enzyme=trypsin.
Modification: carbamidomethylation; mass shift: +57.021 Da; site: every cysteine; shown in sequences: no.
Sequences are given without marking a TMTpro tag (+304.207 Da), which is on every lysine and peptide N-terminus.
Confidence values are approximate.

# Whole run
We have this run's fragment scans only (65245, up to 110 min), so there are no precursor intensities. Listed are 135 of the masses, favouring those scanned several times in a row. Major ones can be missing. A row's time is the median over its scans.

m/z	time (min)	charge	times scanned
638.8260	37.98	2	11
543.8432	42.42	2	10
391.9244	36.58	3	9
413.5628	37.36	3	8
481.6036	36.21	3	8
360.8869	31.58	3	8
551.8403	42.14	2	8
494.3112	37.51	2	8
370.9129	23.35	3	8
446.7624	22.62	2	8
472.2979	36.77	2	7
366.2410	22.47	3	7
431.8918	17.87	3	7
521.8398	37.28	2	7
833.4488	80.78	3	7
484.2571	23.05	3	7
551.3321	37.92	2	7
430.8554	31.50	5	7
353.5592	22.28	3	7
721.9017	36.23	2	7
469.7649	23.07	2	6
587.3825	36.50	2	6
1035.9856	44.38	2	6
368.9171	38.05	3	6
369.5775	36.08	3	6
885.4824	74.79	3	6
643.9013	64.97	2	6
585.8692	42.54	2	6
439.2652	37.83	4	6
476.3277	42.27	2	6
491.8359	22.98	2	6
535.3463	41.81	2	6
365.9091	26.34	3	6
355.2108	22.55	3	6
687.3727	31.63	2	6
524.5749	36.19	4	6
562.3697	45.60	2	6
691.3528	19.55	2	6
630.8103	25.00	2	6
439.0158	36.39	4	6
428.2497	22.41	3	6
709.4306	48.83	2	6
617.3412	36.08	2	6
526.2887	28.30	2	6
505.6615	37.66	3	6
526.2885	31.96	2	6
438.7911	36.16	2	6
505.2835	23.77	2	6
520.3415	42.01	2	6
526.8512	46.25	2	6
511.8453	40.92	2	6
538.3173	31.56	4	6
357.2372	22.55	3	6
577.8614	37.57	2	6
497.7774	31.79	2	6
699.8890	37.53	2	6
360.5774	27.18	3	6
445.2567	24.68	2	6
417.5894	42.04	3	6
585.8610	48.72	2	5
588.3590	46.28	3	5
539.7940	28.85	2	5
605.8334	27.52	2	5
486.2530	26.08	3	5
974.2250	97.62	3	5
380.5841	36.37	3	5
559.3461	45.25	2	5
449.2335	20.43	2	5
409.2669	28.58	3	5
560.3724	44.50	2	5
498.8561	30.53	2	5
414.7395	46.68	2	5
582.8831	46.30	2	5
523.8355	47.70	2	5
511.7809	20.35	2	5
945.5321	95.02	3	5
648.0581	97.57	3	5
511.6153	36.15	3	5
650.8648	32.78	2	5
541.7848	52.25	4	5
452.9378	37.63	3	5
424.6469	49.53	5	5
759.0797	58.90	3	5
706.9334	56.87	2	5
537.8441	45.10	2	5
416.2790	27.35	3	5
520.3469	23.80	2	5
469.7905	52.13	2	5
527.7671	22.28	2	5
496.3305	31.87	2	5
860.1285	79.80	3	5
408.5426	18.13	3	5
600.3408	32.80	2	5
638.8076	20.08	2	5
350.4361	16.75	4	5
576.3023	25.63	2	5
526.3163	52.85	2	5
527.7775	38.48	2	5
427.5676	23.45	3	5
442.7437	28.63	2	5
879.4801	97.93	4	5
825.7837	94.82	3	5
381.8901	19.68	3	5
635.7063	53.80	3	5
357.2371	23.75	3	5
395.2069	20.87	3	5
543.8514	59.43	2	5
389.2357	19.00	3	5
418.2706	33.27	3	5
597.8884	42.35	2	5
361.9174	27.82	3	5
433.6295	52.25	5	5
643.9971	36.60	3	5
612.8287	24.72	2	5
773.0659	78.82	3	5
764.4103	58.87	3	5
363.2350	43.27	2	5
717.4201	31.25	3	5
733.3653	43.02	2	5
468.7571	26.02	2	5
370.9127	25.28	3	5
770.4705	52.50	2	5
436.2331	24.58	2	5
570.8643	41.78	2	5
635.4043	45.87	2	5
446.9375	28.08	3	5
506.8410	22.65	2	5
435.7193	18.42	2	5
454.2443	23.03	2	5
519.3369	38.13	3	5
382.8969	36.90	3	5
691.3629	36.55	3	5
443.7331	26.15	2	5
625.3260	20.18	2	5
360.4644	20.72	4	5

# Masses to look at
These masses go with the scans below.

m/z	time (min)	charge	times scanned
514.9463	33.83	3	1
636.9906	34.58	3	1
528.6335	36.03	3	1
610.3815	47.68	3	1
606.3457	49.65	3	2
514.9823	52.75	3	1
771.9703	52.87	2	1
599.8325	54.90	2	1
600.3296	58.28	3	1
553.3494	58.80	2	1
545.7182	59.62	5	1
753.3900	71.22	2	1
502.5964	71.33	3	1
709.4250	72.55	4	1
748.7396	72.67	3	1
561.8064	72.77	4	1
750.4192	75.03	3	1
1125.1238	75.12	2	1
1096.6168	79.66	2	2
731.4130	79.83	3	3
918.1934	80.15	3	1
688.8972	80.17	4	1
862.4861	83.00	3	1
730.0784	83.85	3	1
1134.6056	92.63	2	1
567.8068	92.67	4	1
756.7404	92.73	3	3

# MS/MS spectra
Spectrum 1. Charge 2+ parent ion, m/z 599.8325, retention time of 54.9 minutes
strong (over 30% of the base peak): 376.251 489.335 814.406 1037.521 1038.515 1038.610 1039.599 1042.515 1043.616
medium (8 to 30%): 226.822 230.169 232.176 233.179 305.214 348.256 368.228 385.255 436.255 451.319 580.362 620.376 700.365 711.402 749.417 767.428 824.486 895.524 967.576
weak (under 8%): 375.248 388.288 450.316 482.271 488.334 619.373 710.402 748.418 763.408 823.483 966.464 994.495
Best hit: MYTNPLR, 90%
Assignments: [(385.255, "y3"), (763.408, "y6"), (436.255, "b1"), (700.365, "b3"), (814.406, "b4"), (368.228, "y3-NH3"), (482.271, "y4-NH3"), (305.214, "whole tag")]

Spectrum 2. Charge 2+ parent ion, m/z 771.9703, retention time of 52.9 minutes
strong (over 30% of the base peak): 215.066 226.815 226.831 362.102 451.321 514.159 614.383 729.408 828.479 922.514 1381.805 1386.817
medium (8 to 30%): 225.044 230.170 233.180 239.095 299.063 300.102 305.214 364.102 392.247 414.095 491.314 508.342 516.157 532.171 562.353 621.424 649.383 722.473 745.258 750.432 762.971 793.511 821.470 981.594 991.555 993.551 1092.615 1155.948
Best hit: SVASTATLGK, 99%
Assignments: [(451.321, "y1"), (508.342, "y2"), (621.424, "y3"), (722.473, "y4"), (793.511, "y5"), (981.594, "y7"), (392.247, "b1"), (491.314, "b2"), (562.353, "b3"), (649.383, "b4"), (750.432, "b5"), (821.470, "b6"), (922.514, "b7"), (1092.615, "b9"), (762.971, "prec-H2O++"), (305.214, "whole tag")]

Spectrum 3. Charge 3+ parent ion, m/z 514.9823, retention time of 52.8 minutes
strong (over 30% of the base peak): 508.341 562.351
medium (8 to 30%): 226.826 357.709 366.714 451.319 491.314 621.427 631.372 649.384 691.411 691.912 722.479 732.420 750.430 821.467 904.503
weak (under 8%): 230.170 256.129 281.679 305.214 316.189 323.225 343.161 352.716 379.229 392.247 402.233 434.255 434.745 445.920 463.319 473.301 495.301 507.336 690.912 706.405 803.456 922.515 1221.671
The same neutral mass as scan 2, in a different charge state and at about the same time. Recurring here: scan 2's b4, b5, b6, b7, y1, y2, y3 and y4.
Best hit: SVASTATLGK, 99%
Assignments: [(451.319, "y1"), (508.341, "y2"), (621.427, "y3"), (722.479, "y4"), (392.247, "b1"), (491.314, "b2"), (562.351, "b3"), (649.384, "b4"), (750.430, "b5"), (821.467, "b6"), (922.515, "b7"), (473.301, "b2-H2O"), (631.372, "b4-H2O"), (732.420, "b5-H2O"), (803.456, "b6-H2O"), (904.503, "b7-H2O"), (463.319, "a2"), (305.214, "whole tag")]

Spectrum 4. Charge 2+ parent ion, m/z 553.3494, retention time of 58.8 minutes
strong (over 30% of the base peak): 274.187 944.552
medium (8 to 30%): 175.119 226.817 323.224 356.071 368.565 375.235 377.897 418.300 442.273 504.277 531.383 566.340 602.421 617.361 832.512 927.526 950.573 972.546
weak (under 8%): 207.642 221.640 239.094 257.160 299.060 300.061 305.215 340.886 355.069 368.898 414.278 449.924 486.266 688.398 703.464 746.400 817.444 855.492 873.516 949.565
Best hit: LLATEVR, 90%
Assignments: [(175.119, "y1"), (274.187, "y2"), (504.277, "y4"), (688.398, "y6"), (418.300, "b1"), (531.383, "b2"), (602.421, "b3"), (703.464, "b4"), (832.512, "b5"), (257.160, "y2-NH3"), (486.266, "y4-H2O"), (305.215, "whole tag")]

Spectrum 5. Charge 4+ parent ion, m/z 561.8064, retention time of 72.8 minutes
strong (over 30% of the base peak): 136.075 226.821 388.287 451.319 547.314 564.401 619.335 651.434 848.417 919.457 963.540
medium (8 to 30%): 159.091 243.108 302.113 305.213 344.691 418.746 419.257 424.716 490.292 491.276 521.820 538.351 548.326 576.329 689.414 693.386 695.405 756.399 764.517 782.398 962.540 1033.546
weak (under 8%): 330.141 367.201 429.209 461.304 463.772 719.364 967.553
Best hit: NAEYYAWVQNHLK, 99%
Assignments: [(451.319, "y1"), (564.401, "y2"), (521.820, "y6++"), (419.257, "b1"), (490.292, "b2"), (619.335, "b3"), (782.398, "b4"), (463.772, "y5-NH3++"), (136.075, "imm(Y)"), (159.091, "imm(W)"), (305.213, "whole tag")]

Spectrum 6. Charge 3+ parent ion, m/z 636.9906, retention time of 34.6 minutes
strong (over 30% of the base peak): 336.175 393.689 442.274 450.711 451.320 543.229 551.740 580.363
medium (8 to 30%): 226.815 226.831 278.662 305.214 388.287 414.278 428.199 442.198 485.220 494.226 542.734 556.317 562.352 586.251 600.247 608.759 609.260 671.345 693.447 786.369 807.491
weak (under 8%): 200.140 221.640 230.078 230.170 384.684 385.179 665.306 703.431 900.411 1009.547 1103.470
Best hit: HNDDNSDNLEK, 99%
Assignments: [(451.320, "y1"), (580.363, "y2"), (693.447, "y3"), (807.491, "y4"), (1009.547, "y6"), (442.274, "b1"), (221.640, "b1++"), (556.317, "b2"), (278.662, "b2++"), (671.345, "b3"), (336.175, "b3++"), (786.369, "b4"), (393.689, "b4++"), (900.411, "b5"), (450.711, "b5++"), (494.226, "b6++"), (551.740, "b7++"), (608.759, "b8++"), (665.306, "b9++"), (562.352, "y2-H2O"), (384.684, "b4-H2O++"), (385.179, "b4-NH3++"), (442.198, "b5-NH3++"), (485.220, "b6-H2O++"), (542.734, "b7-H2O++"), (543.229, "b7-NH3++"), (600.247, "b8-NH3++"), (414.278, "a1"), (230.078, "internal ND"), (305.214, "whole tag"), (609.260, "b8++ M+1")]

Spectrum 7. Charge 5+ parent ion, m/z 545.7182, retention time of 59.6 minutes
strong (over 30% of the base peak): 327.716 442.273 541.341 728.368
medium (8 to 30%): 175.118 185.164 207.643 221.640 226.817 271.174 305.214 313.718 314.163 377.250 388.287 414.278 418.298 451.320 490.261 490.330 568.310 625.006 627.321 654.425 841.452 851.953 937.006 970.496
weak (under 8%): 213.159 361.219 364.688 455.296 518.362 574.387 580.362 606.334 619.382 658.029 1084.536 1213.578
Best hit: HVIVVGLGKENEITHESVR, 99%
Assignments: [(175.118, "y1"), (361.219, "y3"), (490.261, "y4"), (627.321, "y5"), (314.163, "y5++"), (728.368, "y6"), (364.688, "y6++"), (841.452, "y7"), (970.496, "y8"), (1084.536, "y9"), (1213.578, "y10"), (851.953, "y12++"), (568.310, "y12+++"), (937.006, "y14++"), (625.006, "y14+++"), (658.029, "y15+++"), (442.273, "b1"), (221.640, "b1++"), (541.341, "b2"), (271.174, "b2++"), (654.425, "b3"), (327.716, "b3++"), (377.250, "b4++"), (455.296, "b6++"), (414.278, "a1"), (185.164, "internal VI-CO"), (213.159, "internal VI"), (490.330, "internal GK"), (305.214, "whole tag")]

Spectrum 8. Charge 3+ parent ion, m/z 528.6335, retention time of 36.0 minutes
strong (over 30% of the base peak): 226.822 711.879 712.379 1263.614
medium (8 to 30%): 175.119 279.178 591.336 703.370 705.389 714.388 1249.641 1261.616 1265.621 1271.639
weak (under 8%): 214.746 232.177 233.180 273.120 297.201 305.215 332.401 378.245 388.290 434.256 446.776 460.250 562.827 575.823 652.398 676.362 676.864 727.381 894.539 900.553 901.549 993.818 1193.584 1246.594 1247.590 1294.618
Best hit: EQ[+0.9840]EKGLDR, 80%
Assignments: [(175.119, "y1"), (460.250, "y4"), (446.776, "y5++"), (575.823, "y7++"), (434.256, "b1"), (562.827, "b4++"), (591.336, "b5++"), (705.389, "b7++"), (273.120, "y2-NH3"), (305.215, "whole tag")]

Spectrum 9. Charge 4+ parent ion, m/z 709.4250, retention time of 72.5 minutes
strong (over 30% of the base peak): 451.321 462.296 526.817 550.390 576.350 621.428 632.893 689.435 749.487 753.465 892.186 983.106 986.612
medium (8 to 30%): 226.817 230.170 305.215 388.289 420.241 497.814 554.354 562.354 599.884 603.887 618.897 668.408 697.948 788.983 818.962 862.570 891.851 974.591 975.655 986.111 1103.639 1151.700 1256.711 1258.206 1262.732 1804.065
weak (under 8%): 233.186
Best hit: DKAALVEWDLKSDK, 99%
Assignments: [(451.321, "y1"), (599.884, "y5++"), (420.241, "b1"), (462.296, "b3++"), (497.814, "b4++"), (554.354, "b5++"), (603.887, "b6++"), (668.408, "b7++"), (818.962, "b9++"), (305.215, "whole tag")]
Apparently also in the isolation window: KADEVLLQAVK (3+), giving y2 550.390, y3 621.428, y4 749.487, y5 862.570, y6 975.655

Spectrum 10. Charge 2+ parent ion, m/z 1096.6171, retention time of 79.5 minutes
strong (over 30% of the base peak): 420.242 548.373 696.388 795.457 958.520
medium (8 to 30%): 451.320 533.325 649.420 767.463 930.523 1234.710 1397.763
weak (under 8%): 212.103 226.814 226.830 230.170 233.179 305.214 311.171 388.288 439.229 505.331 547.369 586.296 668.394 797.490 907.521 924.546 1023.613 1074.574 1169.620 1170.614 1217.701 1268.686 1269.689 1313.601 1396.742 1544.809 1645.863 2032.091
Best hit: DIYVYPNVQFTPK, 99%
Assignments: [(451.320, "y1"), (548.373, "y2"), (649.420, "y3"), (924.546, "y5"), (1023.613, "y6"), (1234.710, "y8"), (1397.763, "y9"), (420.242, "b1"), (533.325, "b2"), (696.388, "b3"), (795.457, "b4"), (958.520, "b5"), (1169.620, "b7"), (1268.686, "b8"), (1396.742, "b9"), (907.521, "y5-NH3"), (505.331, "a2"), (668.394, "a3"), (767.463, "a4"), (930.523, "a5"), (212.103, "internal PN"), (311.171, "internal PNV"), (439.229, "internal PNVQ"), (586.296, "internal PNVQF"), (305.214, "whole tag"), (1170.614, "b7 M+1")]

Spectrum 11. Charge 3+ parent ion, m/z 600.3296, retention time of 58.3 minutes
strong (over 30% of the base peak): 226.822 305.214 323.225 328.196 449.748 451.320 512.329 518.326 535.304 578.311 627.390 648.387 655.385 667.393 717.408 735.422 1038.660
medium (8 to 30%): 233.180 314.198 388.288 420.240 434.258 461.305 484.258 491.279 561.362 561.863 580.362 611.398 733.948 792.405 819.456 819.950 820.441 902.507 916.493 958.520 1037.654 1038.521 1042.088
Best hit: GVGHWGSFSEK, 99%
Assignments: [(451.320, "y1"), (580.362, "y2"), (667.393, "y3"), (958.520, "y6"), (461.305, "b2"), (518.326, "b3"), (655.385, "b4"), (328.196, "b4++"), (449.748, "b6++"), (484.258, "b7-H2O++"), (627.390, "a4"), (305.214, "whole tag")]

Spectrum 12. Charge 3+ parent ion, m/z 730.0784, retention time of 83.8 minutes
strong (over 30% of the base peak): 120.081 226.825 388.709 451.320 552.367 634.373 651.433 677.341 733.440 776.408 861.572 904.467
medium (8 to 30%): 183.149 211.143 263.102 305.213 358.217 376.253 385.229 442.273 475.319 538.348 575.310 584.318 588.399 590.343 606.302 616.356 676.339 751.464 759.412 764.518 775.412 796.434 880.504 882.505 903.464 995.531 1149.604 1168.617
Best hit: DLTVFDATCPLVTK, 99%
Assignments: [(451.320, "y1"), (552.367, "y2"), (651.433, "y3"), (764.518, "y4"), (861.572, "y5"), (634.373, "b3"), (733.440, "b4"), (880.504, "b5"), (995.531, "b6"), (616.356, "b3-H2O"), (1149.604, "b8-H2O"), (183.149, "internal PL-CO"), (211.143, "internal PL"), (263.102, "internal FD"), (120.081, "imm(F)"), (305.213, "whole tag")]

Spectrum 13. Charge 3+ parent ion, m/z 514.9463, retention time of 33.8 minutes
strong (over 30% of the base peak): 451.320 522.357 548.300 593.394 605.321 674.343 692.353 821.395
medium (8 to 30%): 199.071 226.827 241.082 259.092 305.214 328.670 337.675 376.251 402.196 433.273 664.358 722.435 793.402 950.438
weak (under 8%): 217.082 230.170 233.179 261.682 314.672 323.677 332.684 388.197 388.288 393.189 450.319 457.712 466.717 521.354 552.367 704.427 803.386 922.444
Best hit: AGDGSEEAAK, 99%
Assignments: [(451.320, "y1"), (522.357, "y2"), (261.682, "y2++"), (593.394, "y3"), (722.435, "y4"), (376.251, "b1"), (433.273, "b2"), (548.300, "b3"), (605.321, "b4"), (692.353, "b5"), (821.395, "b6"), (950.438, "b7"), (704.427, "y4-H2O"), (674.343, "b5-H2O"), (803.386, "b6-H2O"), (664.358, "a5"), (793.402, "a6"), (922.444, "a7"), (199.071, "internal SE-H2O"), (217.082, "internal SE"), (241.082, "internal EE-H2O"), (259.092, "internal EE"), (305.214, "whole tag")]

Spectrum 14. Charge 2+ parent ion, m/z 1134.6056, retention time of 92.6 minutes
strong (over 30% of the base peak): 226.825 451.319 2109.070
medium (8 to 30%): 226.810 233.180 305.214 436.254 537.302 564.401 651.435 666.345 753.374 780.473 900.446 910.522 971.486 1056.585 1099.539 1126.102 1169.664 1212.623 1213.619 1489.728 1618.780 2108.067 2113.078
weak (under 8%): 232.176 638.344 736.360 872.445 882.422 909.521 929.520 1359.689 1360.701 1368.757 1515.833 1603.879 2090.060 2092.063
Best hit: MTESFAQLFEESLK, 99%
Assignments: [(451.319, "y1"), (564.401, "y2"), (651.435, "y3"), (780.473, "y4"), (909.521, "y5"), (1056.585, "y6"), (1169.664, "y7"), (1368.757, "y9"), (1515.833, "y10"), (436.254, "b1"), (537.302, "b2"), (666.345, "b3"), (753.374, "b4"), (900.446, "b5"), (971.486, "b6"), (1099.539, "b7"), (1212.623, "b8"), (1359.689, "b9"), (638.344, "a3"), (872.445, "a5"), (1126.102, "prec-NH3++"), (305.214, "whole tag"), (910.522, "y5 M+1"), (1213.619, "b8 M+1"), (1360.701, "b9 M+1")]

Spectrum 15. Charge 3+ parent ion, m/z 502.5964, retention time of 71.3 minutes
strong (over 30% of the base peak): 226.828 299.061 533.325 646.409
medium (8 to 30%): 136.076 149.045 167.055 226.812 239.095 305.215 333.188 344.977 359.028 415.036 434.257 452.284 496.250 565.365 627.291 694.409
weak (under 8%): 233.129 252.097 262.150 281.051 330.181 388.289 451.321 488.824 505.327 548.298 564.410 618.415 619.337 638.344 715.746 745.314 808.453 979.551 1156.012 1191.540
Best hit: FLENAMYASR, 99%
Assignments: [(262.150, "y2"), (333.188, "y3"), (496.250, "y4"), (627.291, "y5"), (452.284, "b1"), (565.365, "b2"), (694.409, "b3"), (808.453, "b4"), (136.076, "imm(Y)"), (305.215, "whole tag")]

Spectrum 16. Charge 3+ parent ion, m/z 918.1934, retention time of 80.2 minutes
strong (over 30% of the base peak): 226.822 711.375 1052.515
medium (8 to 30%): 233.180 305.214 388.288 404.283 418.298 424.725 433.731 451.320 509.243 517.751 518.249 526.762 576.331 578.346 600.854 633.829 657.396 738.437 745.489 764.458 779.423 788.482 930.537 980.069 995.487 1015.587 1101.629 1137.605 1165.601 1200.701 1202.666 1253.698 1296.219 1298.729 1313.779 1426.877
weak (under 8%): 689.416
Best hit: VGDIVIFNDGYGVKSEK, 90%
Assignments: [(451.320, "y1"), (738.437, "y8++"), (404.283, "b1"), (576.331, "b3"), (689.416, "b4"), (788.482, "b5"), (305.214, "whole tag")]
Apparently also in the isolation window: VSSSNSEGITSDATAVGQFTLLGKPVENPR (4+), giving b3 578.346, y6 711.375, b5 779.423, b8 1052.515, b9 1165.601, y8 1200.701, y9 1313.779, y10 1426.877

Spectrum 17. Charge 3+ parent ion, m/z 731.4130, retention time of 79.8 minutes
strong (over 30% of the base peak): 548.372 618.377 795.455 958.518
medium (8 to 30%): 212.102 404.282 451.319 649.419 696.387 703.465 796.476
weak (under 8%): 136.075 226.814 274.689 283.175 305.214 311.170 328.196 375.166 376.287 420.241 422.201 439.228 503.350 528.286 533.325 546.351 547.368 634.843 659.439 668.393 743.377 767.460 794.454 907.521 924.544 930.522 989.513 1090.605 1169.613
The same neutral mass as scan 10, in a different charge state and at about the same time. Shared peaks include that scan's b3, b4, b5, b7, y1, y2, y3 and y5.
Best hit: DIYVYPNVQFTPK, 99%
Assignments: [(451.319, "y1"), (548.372, "y2"), (274.689, "y2++"), (649.419, "y3"), (924.544, "y5"), (420.241, "b1"), (533.325, "b2"), (696.387, "b3"), (795.455, "b4"), (958.518, "b5"), (1169.613, "b7"), (907.521, "y5-NH3"), (668.393, "a3"), (767.460, "a4"), (930.522, "a5"), (212.102, "internal PN"), (311.170, "internal PNV"), (375.166, "internal YPN"), (439.228, "internal PNVQ"), (136.075, "imm(Y)"), (305.214, "whole tag")]

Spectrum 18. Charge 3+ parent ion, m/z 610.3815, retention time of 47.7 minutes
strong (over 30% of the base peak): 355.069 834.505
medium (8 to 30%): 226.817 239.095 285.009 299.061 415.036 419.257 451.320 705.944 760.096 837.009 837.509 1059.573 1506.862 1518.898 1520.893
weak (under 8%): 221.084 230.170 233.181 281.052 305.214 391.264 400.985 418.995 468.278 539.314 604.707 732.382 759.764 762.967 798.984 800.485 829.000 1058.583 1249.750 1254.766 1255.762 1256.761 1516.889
Best hit: NPSETLKK, 90%
Assignments: [(451.320, "y1"), (705.944, "y7++"), (419.257, "b1"), (732.382, "b4"), (391.264, "a1"), (604.707, "prec-NH3+++"), (305.214, "whole tag")]

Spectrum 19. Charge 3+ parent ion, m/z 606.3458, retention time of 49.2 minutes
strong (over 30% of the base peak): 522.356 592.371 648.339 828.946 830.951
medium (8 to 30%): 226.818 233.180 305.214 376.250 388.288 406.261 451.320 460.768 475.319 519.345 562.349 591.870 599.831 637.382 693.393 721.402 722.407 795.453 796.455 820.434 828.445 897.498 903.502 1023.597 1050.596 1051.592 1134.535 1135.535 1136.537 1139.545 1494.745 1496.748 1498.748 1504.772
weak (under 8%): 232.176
Best hit: AVAM[+15.9949]ARSGSSQK, 70%
Assignments: [(451.320, "y1"), (897.498, "y6"), (721.402, "y11++"), (376.250, "b1"), (475.319, "b2"), (693.393, "b4"), (460.768, "b6++"), (562.349, "y2-NH3"), (903.502, "b6-NH3"), (305.214, "whole tag")]

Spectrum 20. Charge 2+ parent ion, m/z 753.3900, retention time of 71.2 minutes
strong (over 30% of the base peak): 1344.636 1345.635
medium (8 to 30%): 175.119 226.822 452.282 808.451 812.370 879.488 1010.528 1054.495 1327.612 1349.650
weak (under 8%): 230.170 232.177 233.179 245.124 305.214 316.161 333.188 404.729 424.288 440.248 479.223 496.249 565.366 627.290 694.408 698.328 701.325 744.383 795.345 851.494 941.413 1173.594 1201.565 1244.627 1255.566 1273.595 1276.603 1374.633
Same neutral mass as scan 15, in a different charge state and at about the same time. The peaks in common include that scan's b1, b2, b3, b4, y3, y4 and y5.
Best hit: FLENAMYASR, 99%
Assignments: [(175.119, "y1"), (333.188, "y3"), (496.249, "y4"), (627.290, "y5"), (698.328, "y6"), (812.370, "y7"), (941.413, "y8"), (1054.495, "y9"), (452.282, "b1"), (565.366, "b2"), (694.408, "b3"), (808.451, "b4"), (879.488, "b5"), (1010.528, "b6"), (1173.594, "b7"), (1244.627, "b8"), (245.124, "y2-NH3"), (316.161, "y3-NH3"), (479.223, "y4-NH3"), (795.345, "y7-NH3"), (424.288, "a1"), (851.494, "a5"), (744.383, "prec-H2O++"), (305.214, "whole tag")]

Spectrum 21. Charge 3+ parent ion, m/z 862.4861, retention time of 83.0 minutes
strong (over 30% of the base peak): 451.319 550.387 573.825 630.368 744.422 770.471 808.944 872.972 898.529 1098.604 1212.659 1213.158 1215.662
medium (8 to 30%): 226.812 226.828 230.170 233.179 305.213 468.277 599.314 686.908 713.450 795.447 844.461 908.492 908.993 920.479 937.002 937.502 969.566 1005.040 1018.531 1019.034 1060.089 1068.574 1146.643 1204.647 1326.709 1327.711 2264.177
Best hit: YMKDLLDEAGAGYVK, 99%
Assignments: [(451.319, "y1"), (550.387, "y2"), (713.450, "y3"), (770.471, "y4"), (898.529, "y6"), (969.566, "y7"), (1098.604, "y8"), (1326.709, "y10"), (468.277, "b1"), (599.314, "b2"), (1146.643, "b4"), (573.825, "b4++"), (630.368, "b5++"), (686.908, "b6++"), (744.422, "b7++"), (808.944, "b8++"), (844.461, "b9++"), (872.972, "b10++"), (908.492, "b11++"), (937.002, "b12++"), (1018.531, "b13++"), (305.213, "whole tag"), (908.993, "b11++ M+1"), (937.502, "b12++ M+1"), (1019.034, "b13++ M+1"), (1327.711, "y10 M+1")]

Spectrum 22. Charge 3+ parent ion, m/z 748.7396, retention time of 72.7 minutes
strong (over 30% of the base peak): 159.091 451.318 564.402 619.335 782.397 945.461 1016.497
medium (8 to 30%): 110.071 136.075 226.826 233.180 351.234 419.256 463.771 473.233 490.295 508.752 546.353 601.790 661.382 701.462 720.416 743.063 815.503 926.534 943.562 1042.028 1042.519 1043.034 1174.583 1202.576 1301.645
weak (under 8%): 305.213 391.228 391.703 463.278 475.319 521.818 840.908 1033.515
Same neutral mass as scan 5, at another charge and at about the same time. Recurring here: scan 5's b1, b2, b3, b4, y1, y2 and y6++.
Best hit: NAEYYAWVQNHLK, 99%
Assignments: [(451.318, "y1"), (564.402, "y2"), (701.462, "y3"), (351.234, "y3++"), (815.503, "y4"), (943.562, "y5"), (521.818, "y6++"), (419.256, "b1"), (490.295, "b2"), (619.335, "b3"), (782.397, "b4"), (945.461, "b5"), (1016.497, "b6"), (1202.576, "b7"), (1301.645, "b8"), (840.908, "b11++"), (926.534, "y5-NH3"), (463.771, "y5-NH3++"), (1174.583, "a7"), (743.063, "prec-NH3+++"), (110.071, "imm(H)"), (136.075, "imm(Y)"), (159.091, "imm(W)"), (305.213, "whole tag")]

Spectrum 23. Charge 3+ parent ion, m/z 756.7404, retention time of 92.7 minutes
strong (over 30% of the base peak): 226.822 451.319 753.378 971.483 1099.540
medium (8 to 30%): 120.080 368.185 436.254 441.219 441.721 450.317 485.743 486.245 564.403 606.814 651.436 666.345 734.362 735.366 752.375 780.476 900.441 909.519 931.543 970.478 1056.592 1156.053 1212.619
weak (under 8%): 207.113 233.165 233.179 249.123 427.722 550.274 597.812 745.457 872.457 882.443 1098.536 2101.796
The same neutral mass as scan 14, at another charge and at about the same time. Recurring here: scan 14's b7, b8, y1, y2, y3, y4, y5 and y6.
Best hit: MTESFAQLFEESLK, 99%
Assignments: [(451.319, "y1"), (564.403, "y2"), (651.436, "y3"), (780.476, "y4"), (909.519, "y5"), (1056.592, "y6"), (436.254, "b1"), (666.345, "b3"), (753.378, "b4"), (900.441, "b5"), (971.483, "b6"), (1099.540, "b7"), (1212.619, "b8"), (735.366, "b4-H2O"), (882.443, "b5-H2O"), (120.080, "imm(F)")]

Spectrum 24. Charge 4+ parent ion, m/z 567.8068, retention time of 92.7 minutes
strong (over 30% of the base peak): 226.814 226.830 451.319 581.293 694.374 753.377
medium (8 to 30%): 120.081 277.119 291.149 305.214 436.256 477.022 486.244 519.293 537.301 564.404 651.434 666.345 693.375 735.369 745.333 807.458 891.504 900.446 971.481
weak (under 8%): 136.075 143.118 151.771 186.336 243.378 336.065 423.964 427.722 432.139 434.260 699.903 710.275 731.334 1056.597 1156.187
Same neutral mass as scan 23, in a different charge state and at about the same time. Recurring here: scan 23's b3, b4, b5, b6, y1, y2, y3 and y6.
Best hit: MTESFAQLFEESLK, 99%
Assignments: [(451.319, "y1"), (564.404, "y2"), (651.434, "y3"), (1056.597, "y6"), (436.256, "b1"), (537.301, "b2"), (666.345, "b3"), (753.377, "b4"), (900.446, "b5"), (971.481, "b6"), (891.504, "y5-H2O"), (519.293, "b2-H2O"), (735.369, "b4-H2O"), (277.119, "internal FE"), (120.081, "imm(F)"), (305.214, "whole tag")]

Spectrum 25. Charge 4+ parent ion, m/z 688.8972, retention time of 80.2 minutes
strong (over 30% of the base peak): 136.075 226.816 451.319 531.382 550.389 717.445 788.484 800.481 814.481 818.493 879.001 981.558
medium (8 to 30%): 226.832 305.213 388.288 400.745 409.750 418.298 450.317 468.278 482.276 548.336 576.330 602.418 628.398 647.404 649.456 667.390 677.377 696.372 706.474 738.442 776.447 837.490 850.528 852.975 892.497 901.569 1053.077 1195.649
The same neutral mass as scan 16, at another charge and at about the same time. Recurring here: that scan's b3, b5, y1 and y8++.
Best hit: VGDIVIFNDGYGVKSEK, 99%
Assignments: [(451.319, "y1"), (667.390, "y3"), (628.398, "y6++"), (738.442, "y8++"), (852.975, "y10++"), (576.330, "b3"), (788.484, "b5"), (901.569, "b6"), (548.336, "a3"), (136.075, "imm(Y)"), (305.213, "whole tag")]

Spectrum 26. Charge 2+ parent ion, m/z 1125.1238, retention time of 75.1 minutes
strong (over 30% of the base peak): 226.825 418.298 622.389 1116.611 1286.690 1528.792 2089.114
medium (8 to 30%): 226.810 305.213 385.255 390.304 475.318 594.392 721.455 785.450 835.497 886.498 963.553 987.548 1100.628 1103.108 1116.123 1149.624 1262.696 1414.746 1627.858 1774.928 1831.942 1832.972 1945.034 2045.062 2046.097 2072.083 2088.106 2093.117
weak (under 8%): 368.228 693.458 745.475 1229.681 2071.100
Best hit: LGFVNQGEITTPTTTPIR, 99%
Assignments: [(385.255, "y3"), (785.450, "y7"), (886.498, "y8"), (987.548, "y9"), (1100.628, "y10"), (1229.681, "y11"), (1286.690, "y12"), (1414.746, "y13"), (1528.792, "y14"), (1627.858, "y15"), (1774.928, "y16"), (1831.942, "y17"), (418.298, "b1"), (475.318, "b2"), (622.389, "b3"), (721.455, "b4"), (835.497, "b5"), (963.553, "b6"), (1149.624, "b8"), (1262.696, "b9"), (368.228, "y3-NH3"), (1945.034, "b16-NH3"), (390.304, "a1"), (594.392, "a3"), (693.458, "a4"), (1116.123, "prec-H2O++"), (1116.611, "prec-NH3++"), (305.213, "whole tag")]

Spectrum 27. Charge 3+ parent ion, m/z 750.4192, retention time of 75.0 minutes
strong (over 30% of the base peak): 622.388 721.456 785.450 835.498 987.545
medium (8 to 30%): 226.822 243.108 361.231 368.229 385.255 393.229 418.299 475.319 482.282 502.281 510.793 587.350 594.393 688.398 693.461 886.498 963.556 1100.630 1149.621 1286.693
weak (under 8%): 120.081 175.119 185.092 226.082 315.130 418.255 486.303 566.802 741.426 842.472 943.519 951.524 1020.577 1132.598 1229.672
The same neutral mass as scan 26, in a different charge state and at about the same time. Recurring here: that scan's b8, y3, y7, y8, y9, y10, y11 and y12.
Best hit: LGFVNQGEITTPTTTPIR, 99%
Assignments: [(175.119, "y1"), (385.255, "y3"), (486.303, "y4"), (587.350, "y5"), (688.398, "y6"), (785.450, "y7"), (393.229, "y7++"), (886.498, "y8"), (987.545, "y9"), (1100.630, "y10"), (1229.672, "y11"), (1286.693, "y12"), (418.299, "b1"), (475.319, "b2"), (622.388, "b3"), (721.456, "b4"), (835.498, "b5"), (963.556, "b6"), (1020.577, "b7"), (1149.621, "b8"), (368.229, "y3-NH3"), (1132.598, "b8-NH3"), (594.393, "a3"), (693.461, "a4"), (243.108, "internal NQ"), (315.130, "internal QGE"), (120.081, "imm(F)")]

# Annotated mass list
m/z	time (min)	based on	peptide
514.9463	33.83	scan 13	AGDGSEEAAK
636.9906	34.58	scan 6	HNDDNSDNLEK
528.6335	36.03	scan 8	EQ[+0.9840]EKGLDR (uncertain)
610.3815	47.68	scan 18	NPSETLKK
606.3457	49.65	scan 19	AVAM[+15.9949]ARSGSSQK (uncertain)
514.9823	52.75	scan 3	SVASTATLGK
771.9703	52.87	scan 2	SVASTATLGK
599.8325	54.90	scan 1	MYTNPLR
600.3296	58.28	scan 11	GVGHWGSFSEK
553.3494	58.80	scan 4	LLATEVR
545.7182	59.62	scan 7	HVIVVGLGKENEITHESVR
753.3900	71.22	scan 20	FLENAMYASR
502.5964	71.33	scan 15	FLENAMYASR
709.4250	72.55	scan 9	DKAALVEWDLKSDK
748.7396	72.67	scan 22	NAEYYAWVQNHLK
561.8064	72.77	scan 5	NAEYYAWVQNHLK
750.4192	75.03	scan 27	LGFVNQGEITTPTTTPIR
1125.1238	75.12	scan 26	LGFVNQGEITTPTTTPIR
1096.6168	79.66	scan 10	DIYVYPNVQFTPK
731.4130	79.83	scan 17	DIYVYPNVQFTPK
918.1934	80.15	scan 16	VGDIVIFNDGYGVKSEK
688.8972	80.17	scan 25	VGDIVIFNDGYGVKSEK
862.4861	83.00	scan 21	YMKDLLDEAGAGYVK
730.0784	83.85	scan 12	DLTVFDATCPLVTK
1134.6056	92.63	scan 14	MTESFAQLFEESLK
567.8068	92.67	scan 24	MTESFAQLFEESLK
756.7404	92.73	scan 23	MTESFAQLFEESLK